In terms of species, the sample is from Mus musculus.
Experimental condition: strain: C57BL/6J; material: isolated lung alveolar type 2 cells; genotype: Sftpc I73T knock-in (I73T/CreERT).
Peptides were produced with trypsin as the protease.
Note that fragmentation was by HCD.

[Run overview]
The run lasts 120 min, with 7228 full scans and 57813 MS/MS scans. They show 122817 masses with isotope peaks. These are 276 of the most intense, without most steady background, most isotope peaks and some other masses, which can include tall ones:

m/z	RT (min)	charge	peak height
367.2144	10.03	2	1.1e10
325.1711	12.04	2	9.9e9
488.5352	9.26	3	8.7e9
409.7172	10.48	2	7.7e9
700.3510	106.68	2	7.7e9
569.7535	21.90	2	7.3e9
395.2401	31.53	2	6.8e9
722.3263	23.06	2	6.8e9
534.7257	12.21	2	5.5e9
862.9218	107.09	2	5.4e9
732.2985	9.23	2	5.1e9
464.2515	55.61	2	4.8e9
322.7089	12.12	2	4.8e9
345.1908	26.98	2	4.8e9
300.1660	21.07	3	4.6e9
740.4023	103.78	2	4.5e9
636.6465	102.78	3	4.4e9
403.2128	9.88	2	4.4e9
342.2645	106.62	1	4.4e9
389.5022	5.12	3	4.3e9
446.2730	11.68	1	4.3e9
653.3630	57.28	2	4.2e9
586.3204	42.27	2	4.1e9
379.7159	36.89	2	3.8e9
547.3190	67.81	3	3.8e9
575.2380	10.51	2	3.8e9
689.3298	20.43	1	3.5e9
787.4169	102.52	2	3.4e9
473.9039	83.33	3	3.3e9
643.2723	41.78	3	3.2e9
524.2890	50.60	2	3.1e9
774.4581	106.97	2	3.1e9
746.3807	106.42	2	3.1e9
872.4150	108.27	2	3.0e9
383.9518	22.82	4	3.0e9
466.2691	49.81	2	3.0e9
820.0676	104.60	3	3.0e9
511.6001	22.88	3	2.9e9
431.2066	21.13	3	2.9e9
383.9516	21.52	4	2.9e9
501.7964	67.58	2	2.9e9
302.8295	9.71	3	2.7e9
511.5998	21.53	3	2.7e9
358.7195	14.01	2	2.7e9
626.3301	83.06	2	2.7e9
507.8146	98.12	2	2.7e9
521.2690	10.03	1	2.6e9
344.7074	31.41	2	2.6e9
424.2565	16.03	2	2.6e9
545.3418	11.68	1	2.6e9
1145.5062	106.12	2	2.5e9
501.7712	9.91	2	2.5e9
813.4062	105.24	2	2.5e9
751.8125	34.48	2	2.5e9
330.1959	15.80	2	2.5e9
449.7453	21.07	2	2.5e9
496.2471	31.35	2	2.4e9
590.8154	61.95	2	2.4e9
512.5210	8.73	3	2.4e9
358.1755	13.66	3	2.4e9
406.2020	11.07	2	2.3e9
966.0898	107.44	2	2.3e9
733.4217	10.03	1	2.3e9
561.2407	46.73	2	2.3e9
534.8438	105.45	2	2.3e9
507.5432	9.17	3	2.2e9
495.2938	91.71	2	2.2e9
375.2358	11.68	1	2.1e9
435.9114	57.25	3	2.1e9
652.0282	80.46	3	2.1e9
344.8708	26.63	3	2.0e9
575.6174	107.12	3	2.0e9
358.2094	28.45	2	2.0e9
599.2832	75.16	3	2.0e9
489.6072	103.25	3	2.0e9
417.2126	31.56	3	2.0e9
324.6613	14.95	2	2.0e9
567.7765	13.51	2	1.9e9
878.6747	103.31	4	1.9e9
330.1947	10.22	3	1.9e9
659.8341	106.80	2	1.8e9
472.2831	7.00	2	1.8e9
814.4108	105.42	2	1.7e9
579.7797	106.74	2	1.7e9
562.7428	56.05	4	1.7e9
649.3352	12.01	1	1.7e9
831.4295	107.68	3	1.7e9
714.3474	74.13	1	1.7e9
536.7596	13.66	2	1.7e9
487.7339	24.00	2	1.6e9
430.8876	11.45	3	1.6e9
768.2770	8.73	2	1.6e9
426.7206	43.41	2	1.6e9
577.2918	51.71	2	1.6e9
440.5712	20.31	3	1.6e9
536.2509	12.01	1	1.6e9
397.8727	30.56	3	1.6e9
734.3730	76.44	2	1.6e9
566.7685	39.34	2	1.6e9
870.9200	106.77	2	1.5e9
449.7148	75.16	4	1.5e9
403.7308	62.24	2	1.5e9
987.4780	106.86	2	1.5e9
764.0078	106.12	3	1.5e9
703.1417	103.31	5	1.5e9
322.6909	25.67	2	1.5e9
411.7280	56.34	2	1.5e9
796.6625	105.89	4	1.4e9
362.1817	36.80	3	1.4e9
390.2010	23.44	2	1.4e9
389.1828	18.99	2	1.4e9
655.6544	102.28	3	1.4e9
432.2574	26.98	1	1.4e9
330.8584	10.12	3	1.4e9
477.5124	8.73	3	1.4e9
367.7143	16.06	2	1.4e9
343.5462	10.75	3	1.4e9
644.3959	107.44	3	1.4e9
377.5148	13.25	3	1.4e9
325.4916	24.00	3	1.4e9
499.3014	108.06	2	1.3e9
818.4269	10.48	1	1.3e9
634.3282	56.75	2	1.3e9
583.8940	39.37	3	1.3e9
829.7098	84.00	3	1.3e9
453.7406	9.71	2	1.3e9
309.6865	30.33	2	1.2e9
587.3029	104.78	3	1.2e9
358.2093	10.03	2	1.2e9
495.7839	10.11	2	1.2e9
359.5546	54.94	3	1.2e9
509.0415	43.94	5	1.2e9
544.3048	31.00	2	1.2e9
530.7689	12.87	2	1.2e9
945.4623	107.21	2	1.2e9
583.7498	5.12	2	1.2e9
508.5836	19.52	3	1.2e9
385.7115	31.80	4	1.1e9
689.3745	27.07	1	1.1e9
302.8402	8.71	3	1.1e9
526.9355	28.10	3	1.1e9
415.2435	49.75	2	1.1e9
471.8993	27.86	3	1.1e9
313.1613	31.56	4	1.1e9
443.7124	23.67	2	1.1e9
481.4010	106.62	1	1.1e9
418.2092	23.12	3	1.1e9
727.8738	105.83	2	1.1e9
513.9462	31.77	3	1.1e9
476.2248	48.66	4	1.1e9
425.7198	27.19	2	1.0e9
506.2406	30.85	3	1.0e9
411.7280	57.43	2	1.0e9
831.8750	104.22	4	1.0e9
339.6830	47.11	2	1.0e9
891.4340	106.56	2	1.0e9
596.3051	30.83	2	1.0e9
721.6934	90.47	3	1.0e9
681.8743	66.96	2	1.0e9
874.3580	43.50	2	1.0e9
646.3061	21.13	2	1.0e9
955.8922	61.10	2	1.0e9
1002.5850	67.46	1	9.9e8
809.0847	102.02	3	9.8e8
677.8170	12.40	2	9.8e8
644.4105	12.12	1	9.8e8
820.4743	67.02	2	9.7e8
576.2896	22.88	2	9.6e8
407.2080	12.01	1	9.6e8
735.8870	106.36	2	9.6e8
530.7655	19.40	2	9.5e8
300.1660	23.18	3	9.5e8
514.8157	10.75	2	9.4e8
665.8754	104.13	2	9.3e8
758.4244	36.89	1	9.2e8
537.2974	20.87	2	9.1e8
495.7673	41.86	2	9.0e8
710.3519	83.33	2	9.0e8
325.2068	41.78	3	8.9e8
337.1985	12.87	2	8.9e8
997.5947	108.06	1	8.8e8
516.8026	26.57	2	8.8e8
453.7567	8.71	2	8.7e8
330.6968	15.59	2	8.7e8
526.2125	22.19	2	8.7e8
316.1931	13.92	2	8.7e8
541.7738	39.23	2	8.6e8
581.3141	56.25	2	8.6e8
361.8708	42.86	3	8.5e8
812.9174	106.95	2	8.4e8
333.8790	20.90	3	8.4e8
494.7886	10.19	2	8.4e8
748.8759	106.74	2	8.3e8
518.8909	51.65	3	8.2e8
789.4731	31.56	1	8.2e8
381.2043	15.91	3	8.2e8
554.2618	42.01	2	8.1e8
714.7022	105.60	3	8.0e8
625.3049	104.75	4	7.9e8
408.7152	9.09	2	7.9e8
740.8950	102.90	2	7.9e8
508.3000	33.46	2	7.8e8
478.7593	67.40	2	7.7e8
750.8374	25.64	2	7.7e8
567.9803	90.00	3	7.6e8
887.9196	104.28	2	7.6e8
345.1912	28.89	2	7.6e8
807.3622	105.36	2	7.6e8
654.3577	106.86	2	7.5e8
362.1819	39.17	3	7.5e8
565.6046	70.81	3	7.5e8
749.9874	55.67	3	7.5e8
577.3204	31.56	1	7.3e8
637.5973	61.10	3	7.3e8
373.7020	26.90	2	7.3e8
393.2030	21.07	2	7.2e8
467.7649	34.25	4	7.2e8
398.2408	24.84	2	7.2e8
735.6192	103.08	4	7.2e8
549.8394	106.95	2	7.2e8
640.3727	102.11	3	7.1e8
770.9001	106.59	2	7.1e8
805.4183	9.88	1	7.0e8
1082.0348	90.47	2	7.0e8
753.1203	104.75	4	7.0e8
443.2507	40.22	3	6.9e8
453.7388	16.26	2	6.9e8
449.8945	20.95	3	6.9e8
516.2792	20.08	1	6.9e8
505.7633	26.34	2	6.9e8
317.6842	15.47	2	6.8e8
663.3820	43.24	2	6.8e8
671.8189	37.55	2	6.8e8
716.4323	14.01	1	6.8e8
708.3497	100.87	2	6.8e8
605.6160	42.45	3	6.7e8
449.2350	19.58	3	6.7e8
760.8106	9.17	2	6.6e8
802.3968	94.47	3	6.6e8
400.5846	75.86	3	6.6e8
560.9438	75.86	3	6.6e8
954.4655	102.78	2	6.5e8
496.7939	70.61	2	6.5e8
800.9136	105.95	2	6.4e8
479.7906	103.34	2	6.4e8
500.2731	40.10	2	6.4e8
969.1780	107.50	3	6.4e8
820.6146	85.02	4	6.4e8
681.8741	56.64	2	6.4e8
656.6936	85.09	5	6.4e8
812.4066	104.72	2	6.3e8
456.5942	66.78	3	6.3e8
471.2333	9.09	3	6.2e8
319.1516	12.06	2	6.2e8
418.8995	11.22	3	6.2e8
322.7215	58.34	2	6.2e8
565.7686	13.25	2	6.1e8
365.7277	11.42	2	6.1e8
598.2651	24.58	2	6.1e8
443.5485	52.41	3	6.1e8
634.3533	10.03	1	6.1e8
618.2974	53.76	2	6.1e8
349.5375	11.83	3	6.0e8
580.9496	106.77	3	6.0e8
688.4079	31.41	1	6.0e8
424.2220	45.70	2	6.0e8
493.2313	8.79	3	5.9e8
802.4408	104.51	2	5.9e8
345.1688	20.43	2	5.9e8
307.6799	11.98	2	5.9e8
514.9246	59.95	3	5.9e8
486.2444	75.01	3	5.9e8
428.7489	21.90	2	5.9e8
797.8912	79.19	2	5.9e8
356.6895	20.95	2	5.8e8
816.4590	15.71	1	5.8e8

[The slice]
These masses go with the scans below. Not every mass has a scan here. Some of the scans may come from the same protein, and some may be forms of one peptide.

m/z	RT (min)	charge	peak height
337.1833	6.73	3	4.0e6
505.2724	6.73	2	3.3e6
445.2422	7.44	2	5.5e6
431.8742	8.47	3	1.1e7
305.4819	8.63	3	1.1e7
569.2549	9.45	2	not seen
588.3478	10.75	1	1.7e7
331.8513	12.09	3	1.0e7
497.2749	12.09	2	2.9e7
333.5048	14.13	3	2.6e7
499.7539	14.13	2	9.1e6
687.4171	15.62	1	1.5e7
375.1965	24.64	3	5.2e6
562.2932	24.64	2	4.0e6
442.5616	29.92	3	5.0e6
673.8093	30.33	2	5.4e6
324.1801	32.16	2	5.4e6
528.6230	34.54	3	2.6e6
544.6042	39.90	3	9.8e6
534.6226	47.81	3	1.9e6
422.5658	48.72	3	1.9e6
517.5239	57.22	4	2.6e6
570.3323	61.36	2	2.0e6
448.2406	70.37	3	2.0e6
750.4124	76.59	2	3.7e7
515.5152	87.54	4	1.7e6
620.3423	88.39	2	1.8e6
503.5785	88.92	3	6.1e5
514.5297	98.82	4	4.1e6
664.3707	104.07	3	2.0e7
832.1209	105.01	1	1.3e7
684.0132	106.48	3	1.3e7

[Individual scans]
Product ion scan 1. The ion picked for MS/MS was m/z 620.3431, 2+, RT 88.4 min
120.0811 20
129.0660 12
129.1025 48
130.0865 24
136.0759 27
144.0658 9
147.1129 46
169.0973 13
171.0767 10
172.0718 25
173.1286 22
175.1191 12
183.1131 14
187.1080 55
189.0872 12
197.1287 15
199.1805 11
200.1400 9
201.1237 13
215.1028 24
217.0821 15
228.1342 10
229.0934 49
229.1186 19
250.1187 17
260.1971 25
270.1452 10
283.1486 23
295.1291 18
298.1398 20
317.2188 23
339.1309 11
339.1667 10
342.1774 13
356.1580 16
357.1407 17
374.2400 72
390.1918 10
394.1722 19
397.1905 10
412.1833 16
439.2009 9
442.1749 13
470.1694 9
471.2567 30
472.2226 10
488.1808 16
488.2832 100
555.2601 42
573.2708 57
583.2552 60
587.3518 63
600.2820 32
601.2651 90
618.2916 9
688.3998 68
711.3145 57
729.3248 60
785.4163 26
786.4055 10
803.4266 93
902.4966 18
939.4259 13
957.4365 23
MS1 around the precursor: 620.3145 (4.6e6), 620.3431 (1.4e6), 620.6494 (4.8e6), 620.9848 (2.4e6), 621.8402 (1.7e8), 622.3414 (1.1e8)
Rank 1: NYQVQFVTLK (confidence 60%)
From: General transcription factor 3C polypeptide 4 (Gtf3c4, Q8BMQ2), if the peptide is right
Peak identities:
* 147.1129 = y1 +K
* 260.1971 = y2 +L
* 129.1025 = y1-H2O
* 130.0865 = y1-NH3
* 250.1187 = a2
* 120.0811 = imm F
* 136.0759 = imm Y

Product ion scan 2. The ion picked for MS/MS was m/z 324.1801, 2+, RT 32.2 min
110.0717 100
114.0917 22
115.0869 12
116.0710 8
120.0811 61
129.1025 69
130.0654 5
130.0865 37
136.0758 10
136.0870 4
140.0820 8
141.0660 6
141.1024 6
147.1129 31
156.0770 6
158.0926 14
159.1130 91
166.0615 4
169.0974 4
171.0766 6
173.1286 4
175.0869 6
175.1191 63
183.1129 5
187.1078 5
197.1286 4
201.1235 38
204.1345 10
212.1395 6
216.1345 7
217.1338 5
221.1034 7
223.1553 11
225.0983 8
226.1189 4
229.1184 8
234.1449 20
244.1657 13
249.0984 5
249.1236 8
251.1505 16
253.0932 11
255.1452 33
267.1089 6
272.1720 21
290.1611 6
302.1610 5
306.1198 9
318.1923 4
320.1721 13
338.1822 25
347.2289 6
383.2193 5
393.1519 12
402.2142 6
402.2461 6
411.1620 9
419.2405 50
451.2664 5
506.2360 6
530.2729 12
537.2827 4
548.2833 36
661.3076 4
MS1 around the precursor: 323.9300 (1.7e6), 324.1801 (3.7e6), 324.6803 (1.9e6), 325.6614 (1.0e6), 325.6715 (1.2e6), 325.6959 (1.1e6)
Rank 1: no peptide assigned

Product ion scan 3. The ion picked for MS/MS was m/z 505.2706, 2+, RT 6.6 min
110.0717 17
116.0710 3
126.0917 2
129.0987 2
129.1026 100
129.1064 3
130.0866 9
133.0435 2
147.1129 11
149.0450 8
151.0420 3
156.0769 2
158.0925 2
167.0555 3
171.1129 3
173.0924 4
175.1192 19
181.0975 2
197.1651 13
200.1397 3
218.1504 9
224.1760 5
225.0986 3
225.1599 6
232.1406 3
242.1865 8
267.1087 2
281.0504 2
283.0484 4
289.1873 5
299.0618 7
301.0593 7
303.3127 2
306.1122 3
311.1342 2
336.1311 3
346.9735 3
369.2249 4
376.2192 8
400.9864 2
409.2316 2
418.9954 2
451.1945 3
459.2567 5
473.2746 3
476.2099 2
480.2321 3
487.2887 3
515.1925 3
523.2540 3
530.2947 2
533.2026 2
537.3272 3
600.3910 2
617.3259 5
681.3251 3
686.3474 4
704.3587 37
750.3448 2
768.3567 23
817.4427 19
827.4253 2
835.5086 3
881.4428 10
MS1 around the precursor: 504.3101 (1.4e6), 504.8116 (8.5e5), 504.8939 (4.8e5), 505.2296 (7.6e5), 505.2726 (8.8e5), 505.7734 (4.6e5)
Rank 1: KLSSAM[+15.9949]SAAK (confidence 99%)
From: Malate dehydrogenase, cytoplasmic (Mdh1, P14152)
Peak identities:
* 147.1129 = y1 +K
* 218.1504 = y2 +A
* 289.1873 = y3 +A
* 376.2192 = y4 +S
* 523.2540 = y5 +M[+15.9949]
* 681.3251 = y7 +SA
* 768.3567 = y8 +S
* 881.4428 = y9 +L
* 242.1865 = b2 +KL
* 487.2887 = b5 +SSA
* 129.1026 = y1-H2O
* 130.0866 = y1-NH3
* 200.1397 = y2-H2O
* 459.2567 = y5-CH4SO
* 530.2947 = y6-CH4SO
* 617.3259 = y7-CH4SO
* 704.3587 = y8-CH4SO
* 750.3448 = y8-H2O
* 817.4427 = y9-CH4SO
* 224.1760 = b2-H2O
* 225.1599 = b2-NH3
* 473.2746 = precursor-CH4SO^2
* 306.1122 = int SAM[+15.9949]

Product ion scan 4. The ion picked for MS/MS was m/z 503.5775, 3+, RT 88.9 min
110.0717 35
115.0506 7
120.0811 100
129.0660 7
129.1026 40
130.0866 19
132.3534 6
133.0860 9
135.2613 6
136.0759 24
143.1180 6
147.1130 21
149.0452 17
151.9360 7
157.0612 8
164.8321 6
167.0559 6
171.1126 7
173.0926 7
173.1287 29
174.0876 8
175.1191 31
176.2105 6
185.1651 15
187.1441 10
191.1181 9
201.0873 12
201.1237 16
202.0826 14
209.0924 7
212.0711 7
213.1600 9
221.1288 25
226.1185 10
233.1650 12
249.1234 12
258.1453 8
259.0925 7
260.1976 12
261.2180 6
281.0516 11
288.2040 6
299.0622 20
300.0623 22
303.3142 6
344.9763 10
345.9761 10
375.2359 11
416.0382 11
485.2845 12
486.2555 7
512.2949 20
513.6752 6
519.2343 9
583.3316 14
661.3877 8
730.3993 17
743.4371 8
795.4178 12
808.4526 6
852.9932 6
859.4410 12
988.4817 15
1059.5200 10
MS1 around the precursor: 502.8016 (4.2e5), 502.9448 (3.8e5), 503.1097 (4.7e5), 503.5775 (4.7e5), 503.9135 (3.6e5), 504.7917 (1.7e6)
Rank 1: NSTFAEEFAHSIR (confidence 99%)
From: WASH complex subunit 4 (Washc4, Q3UMB9)
Peak identities:
* 175.1191 = y1 +R
* 288.2040 = y2 +I
* 375.2359 = y3 +S
* 512.2949 = y4 +H
* 583.3316 = y5 +A
* 730.3993 = y6 +F
* 859.4410 = y7 +E
* 988.4817 = y8 +E
* 1059.5200 = y9 +A
* 202.0826 = b2 +NS
* 174.0876 = a2
* 110.0717 = imm H
* 120.0811 = imm F

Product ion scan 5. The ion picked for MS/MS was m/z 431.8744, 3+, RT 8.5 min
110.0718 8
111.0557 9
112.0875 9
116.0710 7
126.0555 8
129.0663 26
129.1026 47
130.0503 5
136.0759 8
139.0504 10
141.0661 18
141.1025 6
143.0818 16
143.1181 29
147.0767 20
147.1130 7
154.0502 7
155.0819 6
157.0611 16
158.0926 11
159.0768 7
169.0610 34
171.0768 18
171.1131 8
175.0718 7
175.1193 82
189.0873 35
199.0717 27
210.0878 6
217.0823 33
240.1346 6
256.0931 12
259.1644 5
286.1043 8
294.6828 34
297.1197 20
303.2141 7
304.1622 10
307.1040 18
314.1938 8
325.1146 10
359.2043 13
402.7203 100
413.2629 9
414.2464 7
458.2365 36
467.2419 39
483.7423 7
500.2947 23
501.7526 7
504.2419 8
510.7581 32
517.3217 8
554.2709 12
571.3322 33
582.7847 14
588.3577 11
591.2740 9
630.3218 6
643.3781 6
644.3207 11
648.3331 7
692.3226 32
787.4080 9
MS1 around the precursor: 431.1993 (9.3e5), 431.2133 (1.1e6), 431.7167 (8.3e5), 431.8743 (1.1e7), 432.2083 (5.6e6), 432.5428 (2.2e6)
Rank 1: EGSSESEASVRR (confidence 99%)
From: Cingulin (Cgn, P59242)
Peak identities:
* 175.1193 = y1 +R
* 517.3217 = y4 +SVR
* 259.1644 = y4^2
* 588.3577 = y5 +A
* 294.6828 = y5^2
* 359.2043 = y6^2 +E
* 402.7203 = y7^2 +S
* 467.2419 = y8^2 +E
* 510.7581 = y9^2 +S
* 554.2709 = y10^2 +S
* 582.7847 = y11^2 +G
* 158.0926 = y1-NH3
* 314.1938 = y2-NH3
* 413.2629 = y3-NH3
* 500.2947 = y4-NH3
* 571.3322 = y5-NH3
* 787.4080 = y7-NH3
* 458.2365 = y8-H2O^2
* 501.7526 = y9-H2O^2
* 169.0610 = b2-H2O
* 256.0931 = b3-H2O
* 159.0768 = a2
* 147.0767 = int SS-CO
* 157.0611 = int SS-H2O
* 175.0718 = int SS
* 189.0873 = int SE-CO
* 199.0717 = int SE-H2O
* 217.0823 = int SE
* 414.2464 = int ASVR
* 112.0875 = imm R-NH3

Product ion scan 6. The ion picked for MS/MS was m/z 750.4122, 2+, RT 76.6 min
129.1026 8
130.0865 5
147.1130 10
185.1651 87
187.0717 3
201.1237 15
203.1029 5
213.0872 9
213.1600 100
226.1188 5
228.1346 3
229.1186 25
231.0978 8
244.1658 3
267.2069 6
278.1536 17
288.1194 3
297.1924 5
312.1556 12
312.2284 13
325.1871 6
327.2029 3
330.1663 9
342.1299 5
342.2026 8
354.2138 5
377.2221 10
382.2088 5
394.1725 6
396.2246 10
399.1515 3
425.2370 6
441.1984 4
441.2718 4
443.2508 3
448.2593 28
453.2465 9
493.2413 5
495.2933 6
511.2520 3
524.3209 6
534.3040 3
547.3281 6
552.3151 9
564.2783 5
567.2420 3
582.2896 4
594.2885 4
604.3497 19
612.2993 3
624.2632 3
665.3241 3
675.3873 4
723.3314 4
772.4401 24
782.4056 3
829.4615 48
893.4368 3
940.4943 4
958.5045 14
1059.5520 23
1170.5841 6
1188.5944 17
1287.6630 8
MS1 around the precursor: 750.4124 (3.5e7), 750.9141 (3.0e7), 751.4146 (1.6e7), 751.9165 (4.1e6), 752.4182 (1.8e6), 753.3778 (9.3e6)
Rank 1: VLVETEGPAGVAVMK (confidence 99%)
From: Enoyl-CoA delta isomerase 1, mitochondrial (Eci1, P42125)
Peak identities:
* 147.1130 = y1 +K
* 278.1536 = y2 +M
* 377.2221 = y3 +V
* 448.2593 = y4 +A
* 547.3281 = y5 +V
* 604.3497 = y6 +G
* 675.3873 = y7 +A
* 772.4401 = y8 +P
* 829.4615 = y9 +G
* 958.5045 = y10 +E
* 1059.5520 = y11 +T
* 1188.5944 = y12 +E
* 1287.6630 = y13 +V
* 213.1600 = b2 +VL
* 312.2284 = b3 +V
* 441.2718 = b4 +E
* 129.1026 = y1-H2O
* 130.0865 = y1-NH3
* 940.4943 = y10-H2O
* 1170.5841 = y12-H2O
* 185.1651 = a2
* 187.0717 = int EG
* 201.1237 = int VE-CO
* 203.1029 = int ET-CO
* 213.0872 = int ET-H2O
* 226.1188 = int GPA
* 228.1346 = int AGV
* 229.1186 = int VE
* 231.0978 = int ET
* 288.1194 = int TEG
* 312.1556 = int VET-H2O
* 325.1871 = int PAGV
* 327.2029 = int GVAV
* 330.1663 = int VET
* 342.2026 = int LVE
* 396.2246 = int PAGVA
* 443.2508 = int LVET
* 495.2933 = int PAGVAV

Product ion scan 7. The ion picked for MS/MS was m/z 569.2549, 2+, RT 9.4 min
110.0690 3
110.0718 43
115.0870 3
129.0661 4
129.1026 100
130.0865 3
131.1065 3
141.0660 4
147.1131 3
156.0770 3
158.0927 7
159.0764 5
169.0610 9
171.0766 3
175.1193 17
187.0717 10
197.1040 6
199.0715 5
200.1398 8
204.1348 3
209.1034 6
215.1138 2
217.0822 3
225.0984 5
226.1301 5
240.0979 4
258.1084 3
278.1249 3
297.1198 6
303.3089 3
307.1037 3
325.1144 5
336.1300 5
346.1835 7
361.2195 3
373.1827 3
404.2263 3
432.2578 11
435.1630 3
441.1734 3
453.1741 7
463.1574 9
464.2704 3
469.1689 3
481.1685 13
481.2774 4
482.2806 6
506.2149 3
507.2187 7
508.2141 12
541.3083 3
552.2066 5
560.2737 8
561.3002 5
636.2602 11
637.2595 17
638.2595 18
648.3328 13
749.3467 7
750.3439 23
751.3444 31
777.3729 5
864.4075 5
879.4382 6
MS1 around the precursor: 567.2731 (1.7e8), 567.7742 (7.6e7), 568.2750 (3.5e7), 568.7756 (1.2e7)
Against scan 5, this peptide measures about 156.11 Da lighter. Shared peaks include that scan's y1. Moved by the same mass: that scan's y4 to 361.2195 (y3 here), y5 to 432.2578 (y4 here).
Rank 1: EGSSESEASVR (confidence 99%)
From: Cingulin (Cgn, P59242)
Peak identities:
* 175.1193 = y1 +R
* 361.2195 = y3 +SV
* 432.2578 = y4 +A
* 561.3002 = y5 +E
* 648.3328 = y6 +S
* 777.3729 = y7 +E
* 864.4075 = y8 +S
* 187.0717 = b2 +EG
* 158.0927 = y1-NH3
* 169.0610 = b2-H2O
* 159.0764 = a2

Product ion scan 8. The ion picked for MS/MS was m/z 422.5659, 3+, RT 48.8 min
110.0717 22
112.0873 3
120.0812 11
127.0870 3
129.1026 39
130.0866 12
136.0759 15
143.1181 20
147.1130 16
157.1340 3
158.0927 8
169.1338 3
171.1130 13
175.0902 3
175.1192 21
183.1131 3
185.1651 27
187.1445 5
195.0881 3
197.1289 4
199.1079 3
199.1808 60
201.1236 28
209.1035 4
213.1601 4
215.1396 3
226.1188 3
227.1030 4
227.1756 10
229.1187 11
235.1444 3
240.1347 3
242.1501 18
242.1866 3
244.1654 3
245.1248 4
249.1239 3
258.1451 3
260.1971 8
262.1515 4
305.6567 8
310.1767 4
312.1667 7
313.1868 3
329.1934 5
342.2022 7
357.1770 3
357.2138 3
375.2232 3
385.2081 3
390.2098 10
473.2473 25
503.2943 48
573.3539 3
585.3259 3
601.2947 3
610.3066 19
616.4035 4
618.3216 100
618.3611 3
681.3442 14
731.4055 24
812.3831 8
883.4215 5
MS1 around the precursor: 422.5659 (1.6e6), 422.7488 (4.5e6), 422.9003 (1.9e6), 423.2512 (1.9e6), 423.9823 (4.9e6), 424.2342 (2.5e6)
Rank 1: LVGLAMAHGSPGR (confidence 99%)
From: Retinol dehydrogenase 13 (Rdh13, Q8CEE7)
Peak identities:
* 175.1192 = y1 +R
* 329.1934 = y3 +PG
* 473.2473 = y5 +GS
* 610.3066 = y6 +H
* 305.6567 = y6^2
* 681.3442 = y7 +A
* 812.3831 = y8 +M
* 883.4215 = y9 +A
* 213.1601 = b2 +LV
* 158.0927 = y1-NH3
* 312.1667 = y3-NH3
* 185.1651 = a2
* 242.1866 = a3
* 242.1501 = int GLA
* 110.0717 = imm H
* 112.0873 = imm R-NH3
Further peaks fit a co-eluting peptide: DLIKDLK (2+, m/z 422.76): y1 147.1130, b2 229.1187, y2 260.1971, b3 342.2022, y3 375.2232, b5 585.3259, y5 616.4035

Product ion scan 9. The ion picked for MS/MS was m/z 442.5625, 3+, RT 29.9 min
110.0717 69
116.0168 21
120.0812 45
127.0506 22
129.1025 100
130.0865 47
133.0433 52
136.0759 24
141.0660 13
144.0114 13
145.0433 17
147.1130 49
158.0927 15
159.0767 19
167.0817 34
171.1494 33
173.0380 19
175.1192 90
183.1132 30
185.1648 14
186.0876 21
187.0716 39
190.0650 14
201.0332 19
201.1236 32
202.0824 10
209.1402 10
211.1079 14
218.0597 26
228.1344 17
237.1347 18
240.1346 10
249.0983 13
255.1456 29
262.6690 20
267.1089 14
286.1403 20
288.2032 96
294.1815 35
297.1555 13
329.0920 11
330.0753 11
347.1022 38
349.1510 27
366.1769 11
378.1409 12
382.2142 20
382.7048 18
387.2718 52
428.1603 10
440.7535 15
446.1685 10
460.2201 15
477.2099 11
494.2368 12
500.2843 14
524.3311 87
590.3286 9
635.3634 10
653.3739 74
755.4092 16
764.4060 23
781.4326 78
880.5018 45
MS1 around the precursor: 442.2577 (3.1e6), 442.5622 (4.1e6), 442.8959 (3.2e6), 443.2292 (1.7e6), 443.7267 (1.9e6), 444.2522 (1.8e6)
Rank 1: C[+57.0215]GEVVQEHVIR (confidence 99%)
From: Filamin-binding LIM protein 1 (Fblim1, Q71FD7)
Peak identities:
* 175.1192 = y1 +R
* 288.2032 = y2 +I
* 387.2718 = y3 +V
* 524.3311 = y4 +H
* 262.6690 = y4^2
* 653.3739 = y5 +E
* 781.4326 = y6 +Q
* 880.5018 = y7 +V
* 440.7535 = y7^2
* 218.0597 = b2 +C[+57.0215]G
* 347.1022 = b3 +E
* 446.1685 = b4 +V
* 158.0927 = y1-NH3
* 635.3634 = y5-H2O
* 764.4060 = y6-NH3
* 382.2142 = y6-H2O^2
* 382.7048 = y6-NH3^2
* 329.0920 = b3-H2O
* 428.1603 = b4-H2O
* 133.0433 = a1
* 190.0650 = a2
* 159.0767 = int GE-CO
* 187.0716 = int GE
* 209.1402 = int HV-CO
* 228.1344 = int VQ
* 237.1347 = int HV
* 249.0983 = int EH-H2O
* 267.1089 = int EH
* 286.1403 = int GEV
* 366.1769 = int EHV
* 494.2368 = int VQEH
* 110.0717 = imm H

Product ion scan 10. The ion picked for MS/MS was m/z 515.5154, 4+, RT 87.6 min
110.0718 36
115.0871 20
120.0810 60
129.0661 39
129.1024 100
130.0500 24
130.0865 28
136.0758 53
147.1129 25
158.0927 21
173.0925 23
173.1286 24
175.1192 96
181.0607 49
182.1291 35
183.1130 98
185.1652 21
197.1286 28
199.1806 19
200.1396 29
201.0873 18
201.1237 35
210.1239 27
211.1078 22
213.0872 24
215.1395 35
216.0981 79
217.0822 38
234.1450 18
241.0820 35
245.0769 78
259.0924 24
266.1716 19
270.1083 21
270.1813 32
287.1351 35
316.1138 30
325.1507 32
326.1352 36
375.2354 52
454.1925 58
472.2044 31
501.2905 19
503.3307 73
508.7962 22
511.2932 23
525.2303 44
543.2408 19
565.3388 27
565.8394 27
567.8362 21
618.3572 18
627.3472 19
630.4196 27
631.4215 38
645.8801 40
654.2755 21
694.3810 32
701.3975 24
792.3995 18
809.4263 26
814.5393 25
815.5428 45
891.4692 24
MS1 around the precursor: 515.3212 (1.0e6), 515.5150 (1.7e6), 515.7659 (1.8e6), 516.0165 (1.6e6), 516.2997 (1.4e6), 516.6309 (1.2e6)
Rank 1: QVDEAEEEIERLDSLRK (confidence 99%)
From: Cingulin (Cgn, P59242)
Peak identities:
* 147.1129 = y1 +K
* 503.3307 = y4 +SLR
* 618.3572 = y5 +D
* 508.7962 = y8^2 +ERL
* 565.3388 = y9^2 +I
* 694.3810 = y11^2 +EE
* 472.2044 = b4
* 543.2408 = b5 +A
* 129.1024 = y1-H2O
* 130.0865 = y1-NH3
* 210.1239 = b2-H2O
* 211.1078 = b2-NH3
* 325.1507 = b3-H2O
* 326.1352 = b3-NH3
* 454.1925 = b4-H2O
* 525.2303 = b5-H2O
* 654.2755 = b6-H2O
* 200.1396 = a2
* 316.1138 = int DEA
* 565.8394 = y9^2 isotope

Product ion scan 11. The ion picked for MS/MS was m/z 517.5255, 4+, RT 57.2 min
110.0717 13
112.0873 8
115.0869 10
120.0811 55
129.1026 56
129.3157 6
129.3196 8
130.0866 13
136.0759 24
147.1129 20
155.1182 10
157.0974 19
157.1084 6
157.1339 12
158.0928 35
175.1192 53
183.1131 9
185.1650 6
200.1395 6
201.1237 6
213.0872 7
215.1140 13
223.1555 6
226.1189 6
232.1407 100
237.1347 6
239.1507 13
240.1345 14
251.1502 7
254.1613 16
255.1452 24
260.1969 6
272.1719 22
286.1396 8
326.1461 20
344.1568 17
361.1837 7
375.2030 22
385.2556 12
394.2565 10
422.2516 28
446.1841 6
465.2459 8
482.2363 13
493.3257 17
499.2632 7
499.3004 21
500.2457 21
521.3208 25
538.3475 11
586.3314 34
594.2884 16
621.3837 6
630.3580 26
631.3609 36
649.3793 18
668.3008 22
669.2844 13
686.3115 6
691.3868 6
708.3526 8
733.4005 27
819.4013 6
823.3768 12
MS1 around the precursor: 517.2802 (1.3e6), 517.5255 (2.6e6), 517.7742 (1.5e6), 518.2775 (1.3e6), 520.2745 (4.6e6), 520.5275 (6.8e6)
Rank 1: QKENADPRPAVQFSNLPR (confidence 90%)
From: Protein DDI1 homolog 2 (Ddi2, A2ADY9)
Peak identities:
* 175.1192 = y1 +R
* 272.1719 = y2 +P
* 385.2556 = y3 +L
* 499.3004 = y4 +N
* 586.3314 = y5 +S
* 733.4005 = y6 +F
* 691.3868 = y12^2
* 500.2457 = b4
* 686.3115 = b6 +AD
* 157.1084 = y1-H2O
* 158.0928 = y1-NH3
* 254.1613 = y2-H2O
* 255.1452 = y2-NH3
* 239.1507 = b2-H2O
* 240.1345 = b2-NH3
* 120.0811 = b2-H2O^2
* 482.2363 = b4-H2O
* 668.3008 = b6-H2O
* 669.2844 = b6-NH3
* 375.2030 = int VQF
* 422.2516 = int PRPA
* 521.3208 = int PRPAV
* 649.3793 = int PRPAVQ
* 112.0873 = imm R-NH3

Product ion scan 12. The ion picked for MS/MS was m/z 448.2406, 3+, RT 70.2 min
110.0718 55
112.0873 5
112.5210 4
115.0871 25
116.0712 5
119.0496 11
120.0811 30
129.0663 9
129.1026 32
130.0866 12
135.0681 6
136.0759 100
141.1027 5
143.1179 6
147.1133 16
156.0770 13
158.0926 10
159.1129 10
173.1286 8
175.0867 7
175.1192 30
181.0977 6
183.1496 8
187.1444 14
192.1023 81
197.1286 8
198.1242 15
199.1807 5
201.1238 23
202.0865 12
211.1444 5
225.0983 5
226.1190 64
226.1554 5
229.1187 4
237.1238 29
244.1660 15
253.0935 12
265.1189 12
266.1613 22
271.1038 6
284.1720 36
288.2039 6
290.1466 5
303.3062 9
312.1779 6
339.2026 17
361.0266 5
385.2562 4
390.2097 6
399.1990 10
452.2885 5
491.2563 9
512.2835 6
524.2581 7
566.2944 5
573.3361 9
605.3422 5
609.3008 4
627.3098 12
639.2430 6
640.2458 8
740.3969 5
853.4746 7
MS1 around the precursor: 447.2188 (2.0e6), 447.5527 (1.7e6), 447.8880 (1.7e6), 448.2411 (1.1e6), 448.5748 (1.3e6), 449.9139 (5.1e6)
Rank 1: YTPQLIDLDHK (confidence 99%)
From: Intraflagellar transport protein 46 homolog (Ift46, Q9DB07)
Peak identities:
* 147.1133 = y1 +K
* 284.1720 = y2 +H
* 399.1990 = y3 +D
* 512.2835 = y4 +L
* 627.3098 = y5 +D
* 740.3969 = y6 +I
* 853.4746 = y7 +L
* 265.1189 = b2 +YT
* 129.1026 = y1-H2O
* 130.0866 = y1-NH3
* 266.1613 = y2-H2O
* 609.3008 = y5-H2O
* 237.1238 = a2
* 339.2026 = int PQL
* 452.2885 = int PQLI
* 110.0718 = imm H
* 136.0759 = imm Y

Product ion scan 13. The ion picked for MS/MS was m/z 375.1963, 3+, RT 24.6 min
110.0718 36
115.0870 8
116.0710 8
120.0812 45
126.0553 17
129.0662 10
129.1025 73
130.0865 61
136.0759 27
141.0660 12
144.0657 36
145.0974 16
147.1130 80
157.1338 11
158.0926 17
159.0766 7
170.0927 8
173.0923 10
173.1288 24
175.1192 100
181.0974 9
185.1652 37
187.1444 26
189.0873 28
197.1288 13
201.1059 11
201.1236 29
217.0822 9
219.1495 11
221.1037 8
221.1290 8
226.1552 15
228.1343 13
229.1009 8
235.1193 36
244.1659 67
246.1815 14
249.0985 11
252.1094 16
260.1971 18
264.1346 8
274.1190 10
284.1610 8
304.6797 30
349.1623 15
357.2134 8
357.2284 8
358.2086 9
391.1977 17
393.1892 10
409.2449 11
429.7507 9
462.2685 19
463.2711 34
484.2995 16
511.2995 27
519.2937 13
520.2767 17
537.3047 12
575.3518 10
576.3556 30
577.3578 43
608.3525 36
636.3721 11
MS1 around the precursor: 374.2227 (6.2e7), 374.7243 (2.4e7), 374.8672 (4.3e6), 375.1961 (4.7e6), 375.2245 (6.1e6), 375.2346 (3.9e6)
Rank 1: DTIADPHNLK (confidence 98%)
From: Oxaloacetate tautomerase Fahd2a, mitochondrial (Fahd2a, Q3TC72)
Peak identities:
* 147.1130 = y1 +K
* 260.1971 = y2 +L
* 511.2995 = y4 +HN
* 608.3525 = y5 +P
* 304.6797 = y5^2
* 217.0822 = b2 +DT
* 129.1025 = y1-H2O
* 130.0865 = y1-NH3
* 357.2134 = y3-NH3
* 189.0873 = a2
* 349.1623 = int PHN
* 110.0718 = imm H

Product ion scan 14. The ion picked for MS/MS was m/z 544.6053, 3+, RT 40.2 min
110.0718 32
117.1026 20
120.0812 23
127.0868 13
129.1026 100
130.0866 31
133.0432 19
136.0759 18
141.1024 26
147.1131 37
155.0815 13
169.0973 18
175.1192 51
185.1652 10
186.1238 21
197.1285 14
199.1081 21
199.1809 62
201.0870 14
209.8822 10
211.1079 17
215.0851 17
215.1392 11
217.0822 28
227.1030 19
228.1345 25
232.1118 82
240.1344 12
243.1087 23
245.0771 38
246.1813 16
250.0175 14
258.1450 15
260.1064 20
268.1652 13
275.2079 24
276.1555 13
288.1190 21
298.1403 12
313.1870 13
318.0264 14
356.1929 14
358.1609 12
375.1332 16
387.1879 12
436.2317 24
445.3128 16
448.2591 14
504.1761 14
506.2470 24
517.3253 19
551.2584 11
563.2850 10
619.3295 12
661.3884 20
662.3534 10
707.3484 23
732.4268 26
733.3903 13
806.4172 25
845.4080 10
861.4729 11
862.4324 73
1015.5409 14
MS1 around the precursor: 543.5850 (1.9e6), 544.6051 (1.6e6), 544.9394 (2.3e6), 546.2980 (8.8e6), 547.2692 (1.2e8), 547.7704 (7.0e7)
Rank 1: C[+57.0215]VDELGPEASEAVKK (confidence 99%)
From: Secretoglobin family 3A member 2 (Scgb3a2, Q920H1)
Peak identities:
* 147.1131 = y1 +K
* 275.2079 = y2 +K
* 445.3128 = y4 +AV
* 661.3884 = y6 +SE
* 732.4268 = y7 +A
* 861.4729 = y8 +E
* 1015.5409 = y10 +GP
* 260.1064 = b2 +C[+57.0215]V
* 375.1332 = b3 +D
* 504.1761 = b4 +E
* 129.1026 = y1-H2O
* 130.0866 = y1-NH3
* 133.0432 = a1
* 232.1118 = a2
* 268.1652 = int LGP
* 288.1190 = int EAS
* 298.1403 = int PEA
* 358.1609 = int DEL
* 387.1879 = int SEAV

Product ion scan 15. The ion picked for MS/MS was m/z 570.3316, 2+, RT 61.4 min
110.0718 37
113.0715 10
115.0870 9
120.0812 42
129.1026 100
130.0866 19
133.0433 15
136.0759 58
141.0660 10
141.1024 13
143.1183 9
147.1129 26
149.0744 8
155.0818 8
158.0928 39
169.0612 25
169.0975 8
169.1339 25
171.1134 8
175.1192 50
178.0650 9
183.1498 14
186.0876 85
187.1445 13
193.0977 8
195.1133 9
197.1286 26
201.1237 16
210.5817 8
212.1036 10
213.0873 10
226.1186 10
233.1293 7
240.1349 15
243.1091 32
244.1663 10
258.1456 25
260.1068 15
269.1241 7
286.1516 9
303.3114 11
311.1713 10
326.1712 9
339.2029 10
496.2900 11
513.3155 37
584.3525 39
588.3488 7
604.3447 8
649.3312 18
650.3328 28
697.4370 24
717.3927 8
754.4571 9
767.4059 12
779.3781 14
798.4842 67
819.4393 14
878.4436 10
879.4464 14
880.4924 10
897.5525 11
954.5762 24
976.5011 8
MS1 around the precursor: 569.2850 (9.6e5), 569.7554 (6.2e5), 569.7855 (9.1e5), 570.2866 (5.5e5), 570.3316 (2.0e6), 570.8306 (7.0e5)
Rank 1: NAGVTLAPLQR (confidence 99%)
From: Nicotinamide/nicotinic acid mononucleotide adenylyltransferase 1 (Nmnat1, Q9EPA7)
Peak identities:
* 175.1192 = y1 +R
* 513.3155 = y4 +PLQ
* 584.3525 = y5 +A
* 697.4370 = y6 +L
* 798.4842 = y7 +T
* 897.5525 = y8 +V
* 954.5762 = y9 +G
* 186.0876 = b2 +NA
* 243.1091 = b3 +G
* 286.1516 = y2-NH3
* 496.2900 = y4-NH3
* 169.0612 = b2-NH3
* 158.0928 = a2
* 240.1349 = int GVT-H2O
* 258.1456 = int GVT
* 339.2029 = int PLQ

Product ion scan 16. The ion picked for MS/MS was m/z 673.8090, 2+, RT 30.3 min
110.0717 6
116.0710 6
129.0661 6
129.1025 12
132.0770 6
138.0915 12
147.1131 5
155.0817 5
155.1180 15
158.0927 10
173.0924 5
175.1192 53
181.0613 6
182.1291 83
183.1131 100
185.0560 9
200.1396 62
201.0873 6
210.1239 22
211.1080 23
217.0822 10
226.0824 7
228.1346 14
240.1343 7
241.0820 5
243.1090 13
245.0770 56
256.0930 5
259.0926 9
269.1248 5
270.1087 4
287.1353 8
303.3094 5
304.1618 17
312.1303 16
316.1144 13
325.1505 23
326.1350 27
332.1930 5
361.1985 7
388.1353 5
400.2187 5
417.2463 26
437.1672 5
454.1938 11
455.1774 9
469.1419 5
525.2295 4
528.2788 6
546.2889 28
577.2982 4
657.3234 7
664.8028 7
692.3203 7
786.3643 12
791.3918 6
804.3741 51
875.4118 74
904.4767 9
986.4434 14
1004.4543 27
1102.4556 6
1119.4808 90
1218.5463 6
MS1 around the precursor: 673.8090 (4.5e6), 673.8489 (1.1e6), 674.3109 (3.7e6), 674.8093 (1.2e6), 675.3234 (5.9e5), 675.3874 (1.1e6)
Rank 1: QVDEAEEEIER (confidence 99%)
From: Cingulin (Cgn, P59242)
Peak identities:
* 175.1192 = y1 +R
* 304.1618 = y2 +E
* 417.2463 = y3 +I
* 546.2889 = y4 +E
* 804.3741 = y6 +EE
* 875.4118 = y7 +A
* 1004.4543 = y8 +E
* 1119.4808 = y9 +D
* 1218.5463 = y10 +V
* 228.1346 = b2 +QV
* 158.0927 = y1-NH3
* 287.1353 = y2-NH3
* 400.2187 = y3-NH3
* 528.2788 = y4-H2O
* 657.3234 = y5-H2O
* 786.3643 = y6-H2O
* 986.4434 = y8-H2O
* 1102.4556 = y9-NH3
* 210.1239 = b2-H2O
* 211.1080 = b2-NH3
* 325.1505 = b3-H2O
* 326.1350 = b3-NH3
* 454.1938 = b4-H2O
* 455.1774 = b4-NH3
* 525.2295 = b5-H2O
* 200.1396 = a2
* 664.8028 = precursor-H2O^2
* 173.0924 = int EA-CO
* 201.0873 = int EA
* 217.0822 = int DE-CO
* 241.0820 = int EE-H2O
* 245.0770 = int DE
* 259.0926 = int EE
* 316.1144 = int DEA
* 388.1353 = int EEE
Further peaks fit a co-eluting peptide: NQSIIVSGESGAGK (2+, m/z 673.85): y1 147.1131, b2 243.1090, y4 332.1930, y8 692.3203, y9 791.3918, y10 904.4767

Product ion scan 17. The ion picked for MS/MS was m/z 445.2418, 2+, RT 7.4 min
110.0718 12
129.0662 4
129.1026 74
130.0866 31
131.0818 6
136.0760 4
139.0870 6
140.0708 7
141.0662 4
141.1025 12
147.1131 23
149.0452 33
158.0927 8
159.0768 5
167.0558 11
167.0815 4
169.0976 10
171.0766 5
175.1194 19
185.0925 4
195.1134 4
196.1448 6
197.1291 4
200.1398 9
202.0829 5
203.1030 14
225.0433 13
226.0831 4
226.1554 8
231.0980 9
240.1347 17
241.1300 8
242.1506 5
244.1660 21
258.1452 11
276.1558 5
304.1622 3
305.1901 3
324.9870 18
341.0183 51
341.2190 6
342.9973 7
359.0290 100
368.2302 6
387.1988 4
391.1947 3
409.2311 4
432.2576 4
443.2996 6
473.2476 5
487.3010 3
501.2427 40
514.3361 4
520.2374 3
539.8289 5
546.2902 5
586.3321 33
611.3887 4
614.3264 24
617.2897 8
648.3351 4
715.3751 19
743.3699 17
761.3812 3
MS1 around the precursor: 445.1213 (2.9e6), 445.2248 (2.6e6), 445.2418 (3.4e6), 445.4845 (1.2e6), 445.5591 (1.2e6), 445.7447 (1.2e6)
Rank 1: QLTDREK (confidence 55%); else TRENLEK (confidence 10%)
The fragments do not clearly separate these candidates.
From: Nuclear factor NF-kappa-B p105 subunit (Nfkb1, P25799), if the peptide is right
Peak identities, assuming the first:
* 147.1131 = y1 +K
* 276.1558 = y2 +E
* 432.2576 = y3 +R
* 648.3351 = y5 +TD
* 242.1506 = b2 +QL
* 614.3264 = b5 +TDR
* 743.3699 = b6 +E
* 129.1026 = y1-H2O
* 130.0866 = y1-NH3
* 258.1452 = y2-H2O
* 586.3321 = a5
* 715.3751 = a6

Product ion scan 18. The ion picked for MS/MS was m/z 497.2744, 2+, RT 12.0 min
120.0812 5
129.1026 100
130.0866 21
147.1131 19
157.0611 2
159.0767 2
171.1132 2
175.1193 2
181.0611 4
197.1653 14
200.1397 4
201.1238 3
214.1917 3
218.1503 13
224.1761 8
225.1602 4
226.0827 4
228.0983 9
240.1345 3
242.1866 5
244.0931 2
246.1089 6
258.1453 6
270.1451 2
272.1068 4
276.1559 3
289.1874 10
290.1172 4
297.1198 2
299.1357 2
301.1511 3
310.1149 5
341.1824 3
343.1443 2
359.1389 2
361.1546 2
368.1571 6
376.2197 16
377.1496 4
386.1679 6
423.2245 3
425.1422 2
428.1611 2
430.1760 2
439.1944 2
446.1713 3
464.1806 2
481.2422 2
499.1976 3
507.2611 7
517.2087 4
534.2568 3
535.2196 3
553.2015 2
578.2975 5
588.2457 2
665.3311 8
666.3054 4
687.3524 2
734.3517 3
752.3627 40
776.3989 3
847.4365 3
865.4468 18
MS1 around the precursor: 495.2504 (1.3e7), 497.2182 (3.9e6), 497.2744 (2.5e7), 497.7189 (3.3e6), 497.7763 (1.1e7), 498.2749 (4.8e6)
Relative to scan 3, this peptide measures about 15.99 Da lighter. Recurring here: that scan's b2, y1, y2, y3 and y4. Shifted by that mass: scan 3's y5 to 507.2611, y7 to 665.3311, y8 to 752.3627, y9 to 865.4468.
Rank 1: KLSSAMSAAK (confidence 99%)
From: Malate dehydrogenase, cytoplasmic (Mdh1, P14152)
Peak identities:
* 147.1131 = y1 +K
* 218.1503 = y2 +A
* 289.1874 = y3 +A
* 376.2197 = y4 +S
* 507.2611 = y5 +M
* 578.2975 = y6 +A
* 665.3311 = y7 +S
* 752.3627 = y8 +S
* 865.4468 = y9 +L
* 242.1866 = b2 +KL
* 776.3989 = b8
* 847.4365 = b9 +A
* 129.1026 = y1-H2O
* 130.0866 = y1-NH3
* 200.1397 = y2-H2O
* 201.1238 = y2-NH3
* 734.3517 = y8-H2O
* 224.1761 = b2-H2O
* 225.1602 = b2-NH3
* 301.1511 = b6-NH3^2
* 687.3524 = b7-H2O
* 214.1917 = a2
* 159.0767 = int SA
* 228.0983 = int SSA-H2O
* 246.1089 = int SSA
* 272.1068 = int SAM-H2O
* 290.1172 = int SAM
* 361.1546 = int AMSA
* 377.1496 = int SSAM

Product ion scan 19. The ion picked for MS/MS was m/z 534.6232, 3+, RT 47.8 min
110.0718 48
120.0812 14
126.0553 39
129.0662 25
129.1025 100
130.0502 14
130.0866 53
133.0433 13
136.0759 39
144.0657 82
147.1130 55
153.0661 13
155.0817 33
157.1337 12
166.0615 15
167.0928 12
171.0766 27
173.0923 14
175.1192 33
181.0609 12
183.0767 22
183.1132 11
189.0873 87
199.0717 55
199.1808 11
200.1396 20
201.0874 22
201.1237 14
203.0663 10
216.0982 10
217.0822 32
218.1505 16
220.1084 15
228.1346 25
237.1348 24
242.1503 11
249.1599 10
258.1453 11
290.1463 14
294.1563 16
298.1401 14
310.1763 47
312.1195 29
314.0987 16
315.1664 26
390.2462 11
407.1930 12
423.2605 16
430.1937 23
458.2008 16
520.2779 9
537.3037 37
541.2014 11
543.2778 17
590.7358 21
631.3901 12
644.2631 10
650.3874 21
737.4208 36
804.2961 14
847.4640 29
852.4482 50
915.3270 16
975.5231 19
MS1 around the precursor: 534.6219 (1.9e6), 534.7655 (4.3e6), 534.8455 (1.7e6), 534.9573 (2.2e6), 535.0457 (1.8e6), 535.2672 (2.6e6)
Rank 1: EAEALIQSEQLSKR (confidence 90%)
From: Antiviral innate immune response effector IFIT1 (Ifit1, Q64282)
Peak identities:
* 175.1192 = y1 +R
* 390.2462 = y3 +SK
* 631.3901 = y5 +QL
* 847.4640 = y7 +SE
* 975.5231 = y8 +Q
* 201.0874 = b2 +EA
* 183.0767 = b2-H2O
* 312.1195 = b3-H2O
* 173.0923 = a2

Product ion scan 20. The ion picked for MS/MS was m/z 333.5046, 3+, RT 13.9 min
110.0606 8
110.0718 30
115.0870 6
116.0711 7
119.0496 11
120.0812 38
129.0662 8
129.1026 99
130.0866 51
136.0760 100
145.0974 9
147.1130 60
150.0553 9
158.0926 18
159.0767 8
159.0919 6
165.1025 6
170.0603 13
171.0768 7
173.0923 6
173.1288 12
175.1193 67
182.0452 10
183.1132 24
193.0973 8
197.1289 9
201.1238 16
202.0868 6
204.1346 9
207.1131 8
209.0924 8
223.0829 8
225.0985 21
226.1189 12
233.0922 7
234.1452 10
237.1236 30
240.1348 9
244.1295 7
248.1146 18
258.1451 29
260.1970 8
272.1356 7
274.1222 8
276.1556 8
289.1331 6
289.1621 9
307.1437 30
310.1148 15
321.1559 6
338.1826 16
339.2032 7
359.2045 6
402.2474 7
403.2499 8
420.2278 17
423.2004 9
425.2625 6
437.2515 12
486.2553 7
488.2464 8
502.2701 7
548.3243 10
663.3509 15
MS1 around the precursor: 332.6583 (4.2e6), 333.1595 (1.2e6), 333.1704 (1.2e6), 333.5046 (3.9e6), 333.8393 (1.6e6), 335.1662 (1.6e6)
Rank 1: ATYDKLC[+57.0215]K (confidence 99%)
From: Small ribosomal subunit protein eS25 (Rps25, P62852)
Peak identities:
* 147.1130 = y1 +K
* 307.1437 = y2 +C[+57.0215]
* 420.2278 = y3 +L
* 548.3243 = y4 +K
* 663.3509 = y5 +D
* 173.0923 = b2 +AT
* 129.1026 = y1-H2O
* 130.0866 = y1-NH3
* 289.1331 = y2-H2O
* 145.0974 = a2
* 136.0760 = imm Y

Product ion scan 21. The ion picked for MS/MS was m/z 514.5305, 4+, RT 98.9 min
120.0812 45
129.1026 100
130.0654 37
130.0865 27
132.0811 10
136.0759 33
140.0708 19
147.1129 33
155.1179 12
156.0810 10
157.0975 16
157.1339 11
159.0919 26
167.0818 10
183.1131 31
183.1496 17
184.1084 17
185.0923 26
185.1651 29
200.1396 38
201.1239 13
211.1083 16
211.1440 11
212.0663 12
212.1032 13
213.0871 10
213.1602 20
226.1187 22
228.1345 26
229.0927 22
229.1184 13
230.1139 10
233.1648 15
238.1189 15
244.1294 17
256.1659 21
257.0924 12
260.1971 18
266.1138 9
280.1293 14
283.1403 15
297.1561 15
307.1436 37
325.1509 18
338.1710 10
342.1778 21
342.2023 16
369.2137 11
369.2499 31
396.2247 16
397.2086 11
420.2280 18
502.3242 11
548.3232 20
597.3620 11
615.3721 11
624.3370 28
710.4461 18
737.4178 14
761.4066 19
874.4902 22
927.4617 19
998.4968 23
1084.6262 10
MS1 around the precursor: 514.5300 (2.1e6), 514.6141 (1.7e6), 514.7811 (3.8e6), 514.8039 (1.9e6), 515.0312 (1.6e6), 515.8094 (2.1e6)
Relative to scan 20, this peptide measures about 1056.60 Da heavier. The peaks in common include that scan's y1, y2, y3 and y4.
Rank 1: LNNLVLFDKATYDKLC[+57.0215]K (confidence 99%)
From: Small ribosomal subunit protein eS25 (Rps25, P62852)
Peak identities:
* 147.1129 = y1 +K
* 307.1436 = y2 +C[+57.0215]
* 420.2280 = y3 +L
* 548.3232 = y4 +K
* 927.4617 = y7 +TYD
* 998.4968 = y8 +A
* 228.1345 = b2 +LN
* 342.1778 = b3 +N
* 129.1026 = y1-H2O
* 130.0865 = y1-NH3
* 211.1083 = b2-NH3
* 325.1509 = b3-NH3
* 200.1396 = a2
* 120.0812 = imm F
* 136.0759 = imm Y

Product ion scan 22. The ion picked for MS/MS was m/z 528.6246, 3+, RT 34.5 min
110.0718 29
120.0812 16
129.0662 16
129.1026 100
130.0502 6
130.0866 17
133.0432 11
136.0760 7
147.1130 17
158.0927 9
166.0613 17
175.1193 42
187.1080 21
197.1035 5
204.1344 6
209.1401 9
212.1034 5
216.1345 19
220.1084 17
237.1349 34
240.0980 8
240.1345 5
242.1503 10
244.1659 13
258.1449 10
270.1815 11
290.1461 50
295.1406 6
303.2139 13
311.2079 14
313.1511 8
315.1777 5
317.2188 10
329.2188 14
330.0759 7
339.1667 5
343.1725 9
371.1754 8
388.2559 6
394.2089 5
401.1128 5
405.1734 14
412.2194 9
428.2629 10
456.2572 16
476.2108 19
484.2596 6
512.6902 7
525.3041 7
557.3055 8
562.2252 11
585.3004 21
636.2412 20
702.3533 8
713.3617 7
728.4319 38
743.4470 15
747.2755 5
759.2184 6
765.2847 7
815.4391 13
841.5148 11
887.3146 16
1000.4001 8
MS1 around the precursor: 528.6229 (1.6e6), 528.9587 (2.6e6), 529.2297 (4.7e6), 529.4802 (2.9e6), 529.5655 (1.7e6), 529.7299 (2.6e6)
Rank 1: GRELEQQNLQLQK (confidence 90%)
From: Cingulin (Cgn, P59242)
Peak identities:
* 147.1130 = y1 +K
* 388.2559 = y3 +LQ
* 743.4470 = y6 +NLQ
* 343.1725 = b3 +GRE
* 456.2572 = b4 +L
* 585.3004 = b5 +E
* 713.3617 = b6 +Q
* 129.1026 = y1-H2O
* 130.0866 = y1-NH3
* 258.1449 = y2-NH3
* 197.1035 = b2-NH3
* 315.1777 = a3
* 428.2629 = a4
* 557.3055 = a5
Further peaks fit a co-eluting peptide: VHKEC[+57.0215]C[+57.0215]HGDLLEC[+57.0215]ADDR (4+, m/z 529.23): y1 175.1193, b2 237.1349, y2 290.1461, y3 405.1734, y4 476.2108, y5 636.2412, y6 765.2847

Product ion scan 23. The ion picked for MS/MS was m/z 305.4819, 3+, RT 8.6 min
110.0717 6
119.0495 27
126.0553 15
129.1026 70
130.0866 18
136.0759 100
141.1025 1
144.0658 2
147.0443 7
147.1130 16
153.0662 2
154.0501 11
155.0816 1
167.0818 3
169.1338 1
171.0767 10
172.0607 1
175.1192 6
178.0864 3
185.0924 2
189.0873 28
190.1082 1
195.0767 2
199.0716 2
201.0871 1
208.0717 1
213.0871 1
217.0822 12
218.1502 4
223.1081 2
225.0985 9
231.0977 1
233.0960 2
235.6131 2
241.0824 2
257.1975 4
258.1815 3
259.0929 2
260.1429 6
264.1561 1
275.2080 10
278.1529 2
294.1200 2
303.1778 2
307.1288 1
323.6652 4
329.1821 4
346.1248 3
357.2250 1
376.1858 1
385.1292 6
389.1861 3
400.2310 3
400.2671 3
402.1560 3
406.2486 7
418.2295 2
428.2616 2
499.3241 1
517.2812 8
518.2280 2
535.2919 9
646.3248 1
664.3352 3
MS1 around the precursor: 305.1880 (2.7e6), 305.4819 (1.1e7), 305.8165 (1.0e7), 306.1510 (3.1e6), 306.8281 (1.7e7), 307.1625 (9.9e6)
Rank 1: YSEEMKK (confidence 99%)
From: Transcriptional activator protein Pur-alpha (Pura, P42669)
Peak identities:
* 147.1130 = y1 +K
* 275.2080 = y2 +K
* 406.2486 = y3 +M
* 535.2919 = y4 +E
* 664.3352 = y5 +E
* 376.1858 = y6^2 +S
* 129.1026 = y1-H2O
* 130.0866 = y1-NH3
* 257.1975 = y2-H2O
* 258.1815 = y2-NH3
* 517.2812 = y4-H2O
* 646.3248 = y5-H2O
* 323.6652 = y5-H2O^2
* 223.1081 = a2
* 346.1248 = int SEE
* 389.1861 = int EMK
* 518.2280 = int EEMK
* 136.0759 = imm Y

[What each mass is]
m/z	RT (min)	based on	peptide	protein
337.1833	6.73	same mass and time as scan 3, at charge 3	KLSSAM[+15.9949]SAAK	Mdh1
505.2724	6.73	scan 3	KLSSAM[+15.9949]SAAK	Mdh1
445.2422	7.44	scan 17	QLTDREK (uncertain)	Nfkb1, if the peptide is right
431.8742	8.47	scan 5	EGSSESEASVRR	Cgn
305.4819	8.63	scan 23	YSEEMKK	Pura
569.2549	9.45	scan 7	EGSSESEASVR	Cgn
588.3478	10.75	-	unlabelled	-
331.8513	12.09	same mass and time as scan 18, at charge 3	KLSSAMSAAK	Mdh1
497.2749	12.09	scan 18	KLSSAMSAAK	Mdh1
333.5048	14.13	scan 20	ATYDKLC[+57.0215]K	Rps25
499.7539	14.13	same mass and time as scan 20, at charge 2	ATYDKLC[+57.0215]K	Rps25
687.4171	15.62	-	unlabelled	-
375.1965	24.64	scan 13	DTIADPHNLK	Fahd2a
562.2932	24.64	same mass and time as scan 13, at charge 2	DTIADPHNLK	Fahd2a
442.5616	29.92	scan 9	C[+57.0215]GEVVQEHVIR	Fblim1
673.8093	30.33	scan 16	QVDEAEEEIER	Cgn
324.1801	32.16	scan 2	unlabelled	-
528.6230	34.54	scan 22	GRELEQQNLQLQK	Cgn
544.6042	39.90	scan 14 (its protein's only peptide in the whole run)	C[+57.0215]VDELGPEASEAVKK	Scgb3a2 (rests on one peptide)
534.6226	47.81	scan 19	EAEALIQSEQLSKR	Ifit1
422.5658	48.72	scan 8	LVGLAMAHGSPGR	Rdh13
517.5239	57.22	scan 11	QKENADPRPAVQFSNLPR	Ddi2
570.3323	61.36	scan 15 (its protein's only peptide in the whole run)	NAGVTLAPLQR	Nmnat1 (rests on one peptide)
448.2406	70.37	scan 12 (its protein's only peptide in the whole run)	YTPQLIDLDHK	Ift46 (rests on one peptide)
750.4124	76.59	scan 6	VLVETEGPAGVAVMK	Eci1
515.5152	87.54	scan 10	QVDEAEEEIERLDSLRK	Cgn
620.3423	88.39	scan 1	NYQVQFVTLK (uncertain)	Gtf3c4, if the peptide is right
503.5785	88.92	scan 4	NSTFAEEFAHSIR	Washc4
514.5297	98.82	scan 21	LNNLVLFDKATYDKLC[+57.0215]K	Rps25
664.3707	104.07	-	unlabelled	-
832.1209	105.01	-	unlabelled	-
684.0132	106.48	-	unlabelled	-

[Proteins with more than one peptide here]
- Scans 5, 7, 10, 16 and 22: 5 peptides of Cingulin (Cgn, P59242). These scans cover residues 312-323, 664-676 and 1101-1117 of its 1191 residues.
- Scans 20 and 21: 2 peptides of Small ribosomal subunit protein eS25 (Rps25, P62852). These scans cover residues 44-60 of its 125 residues.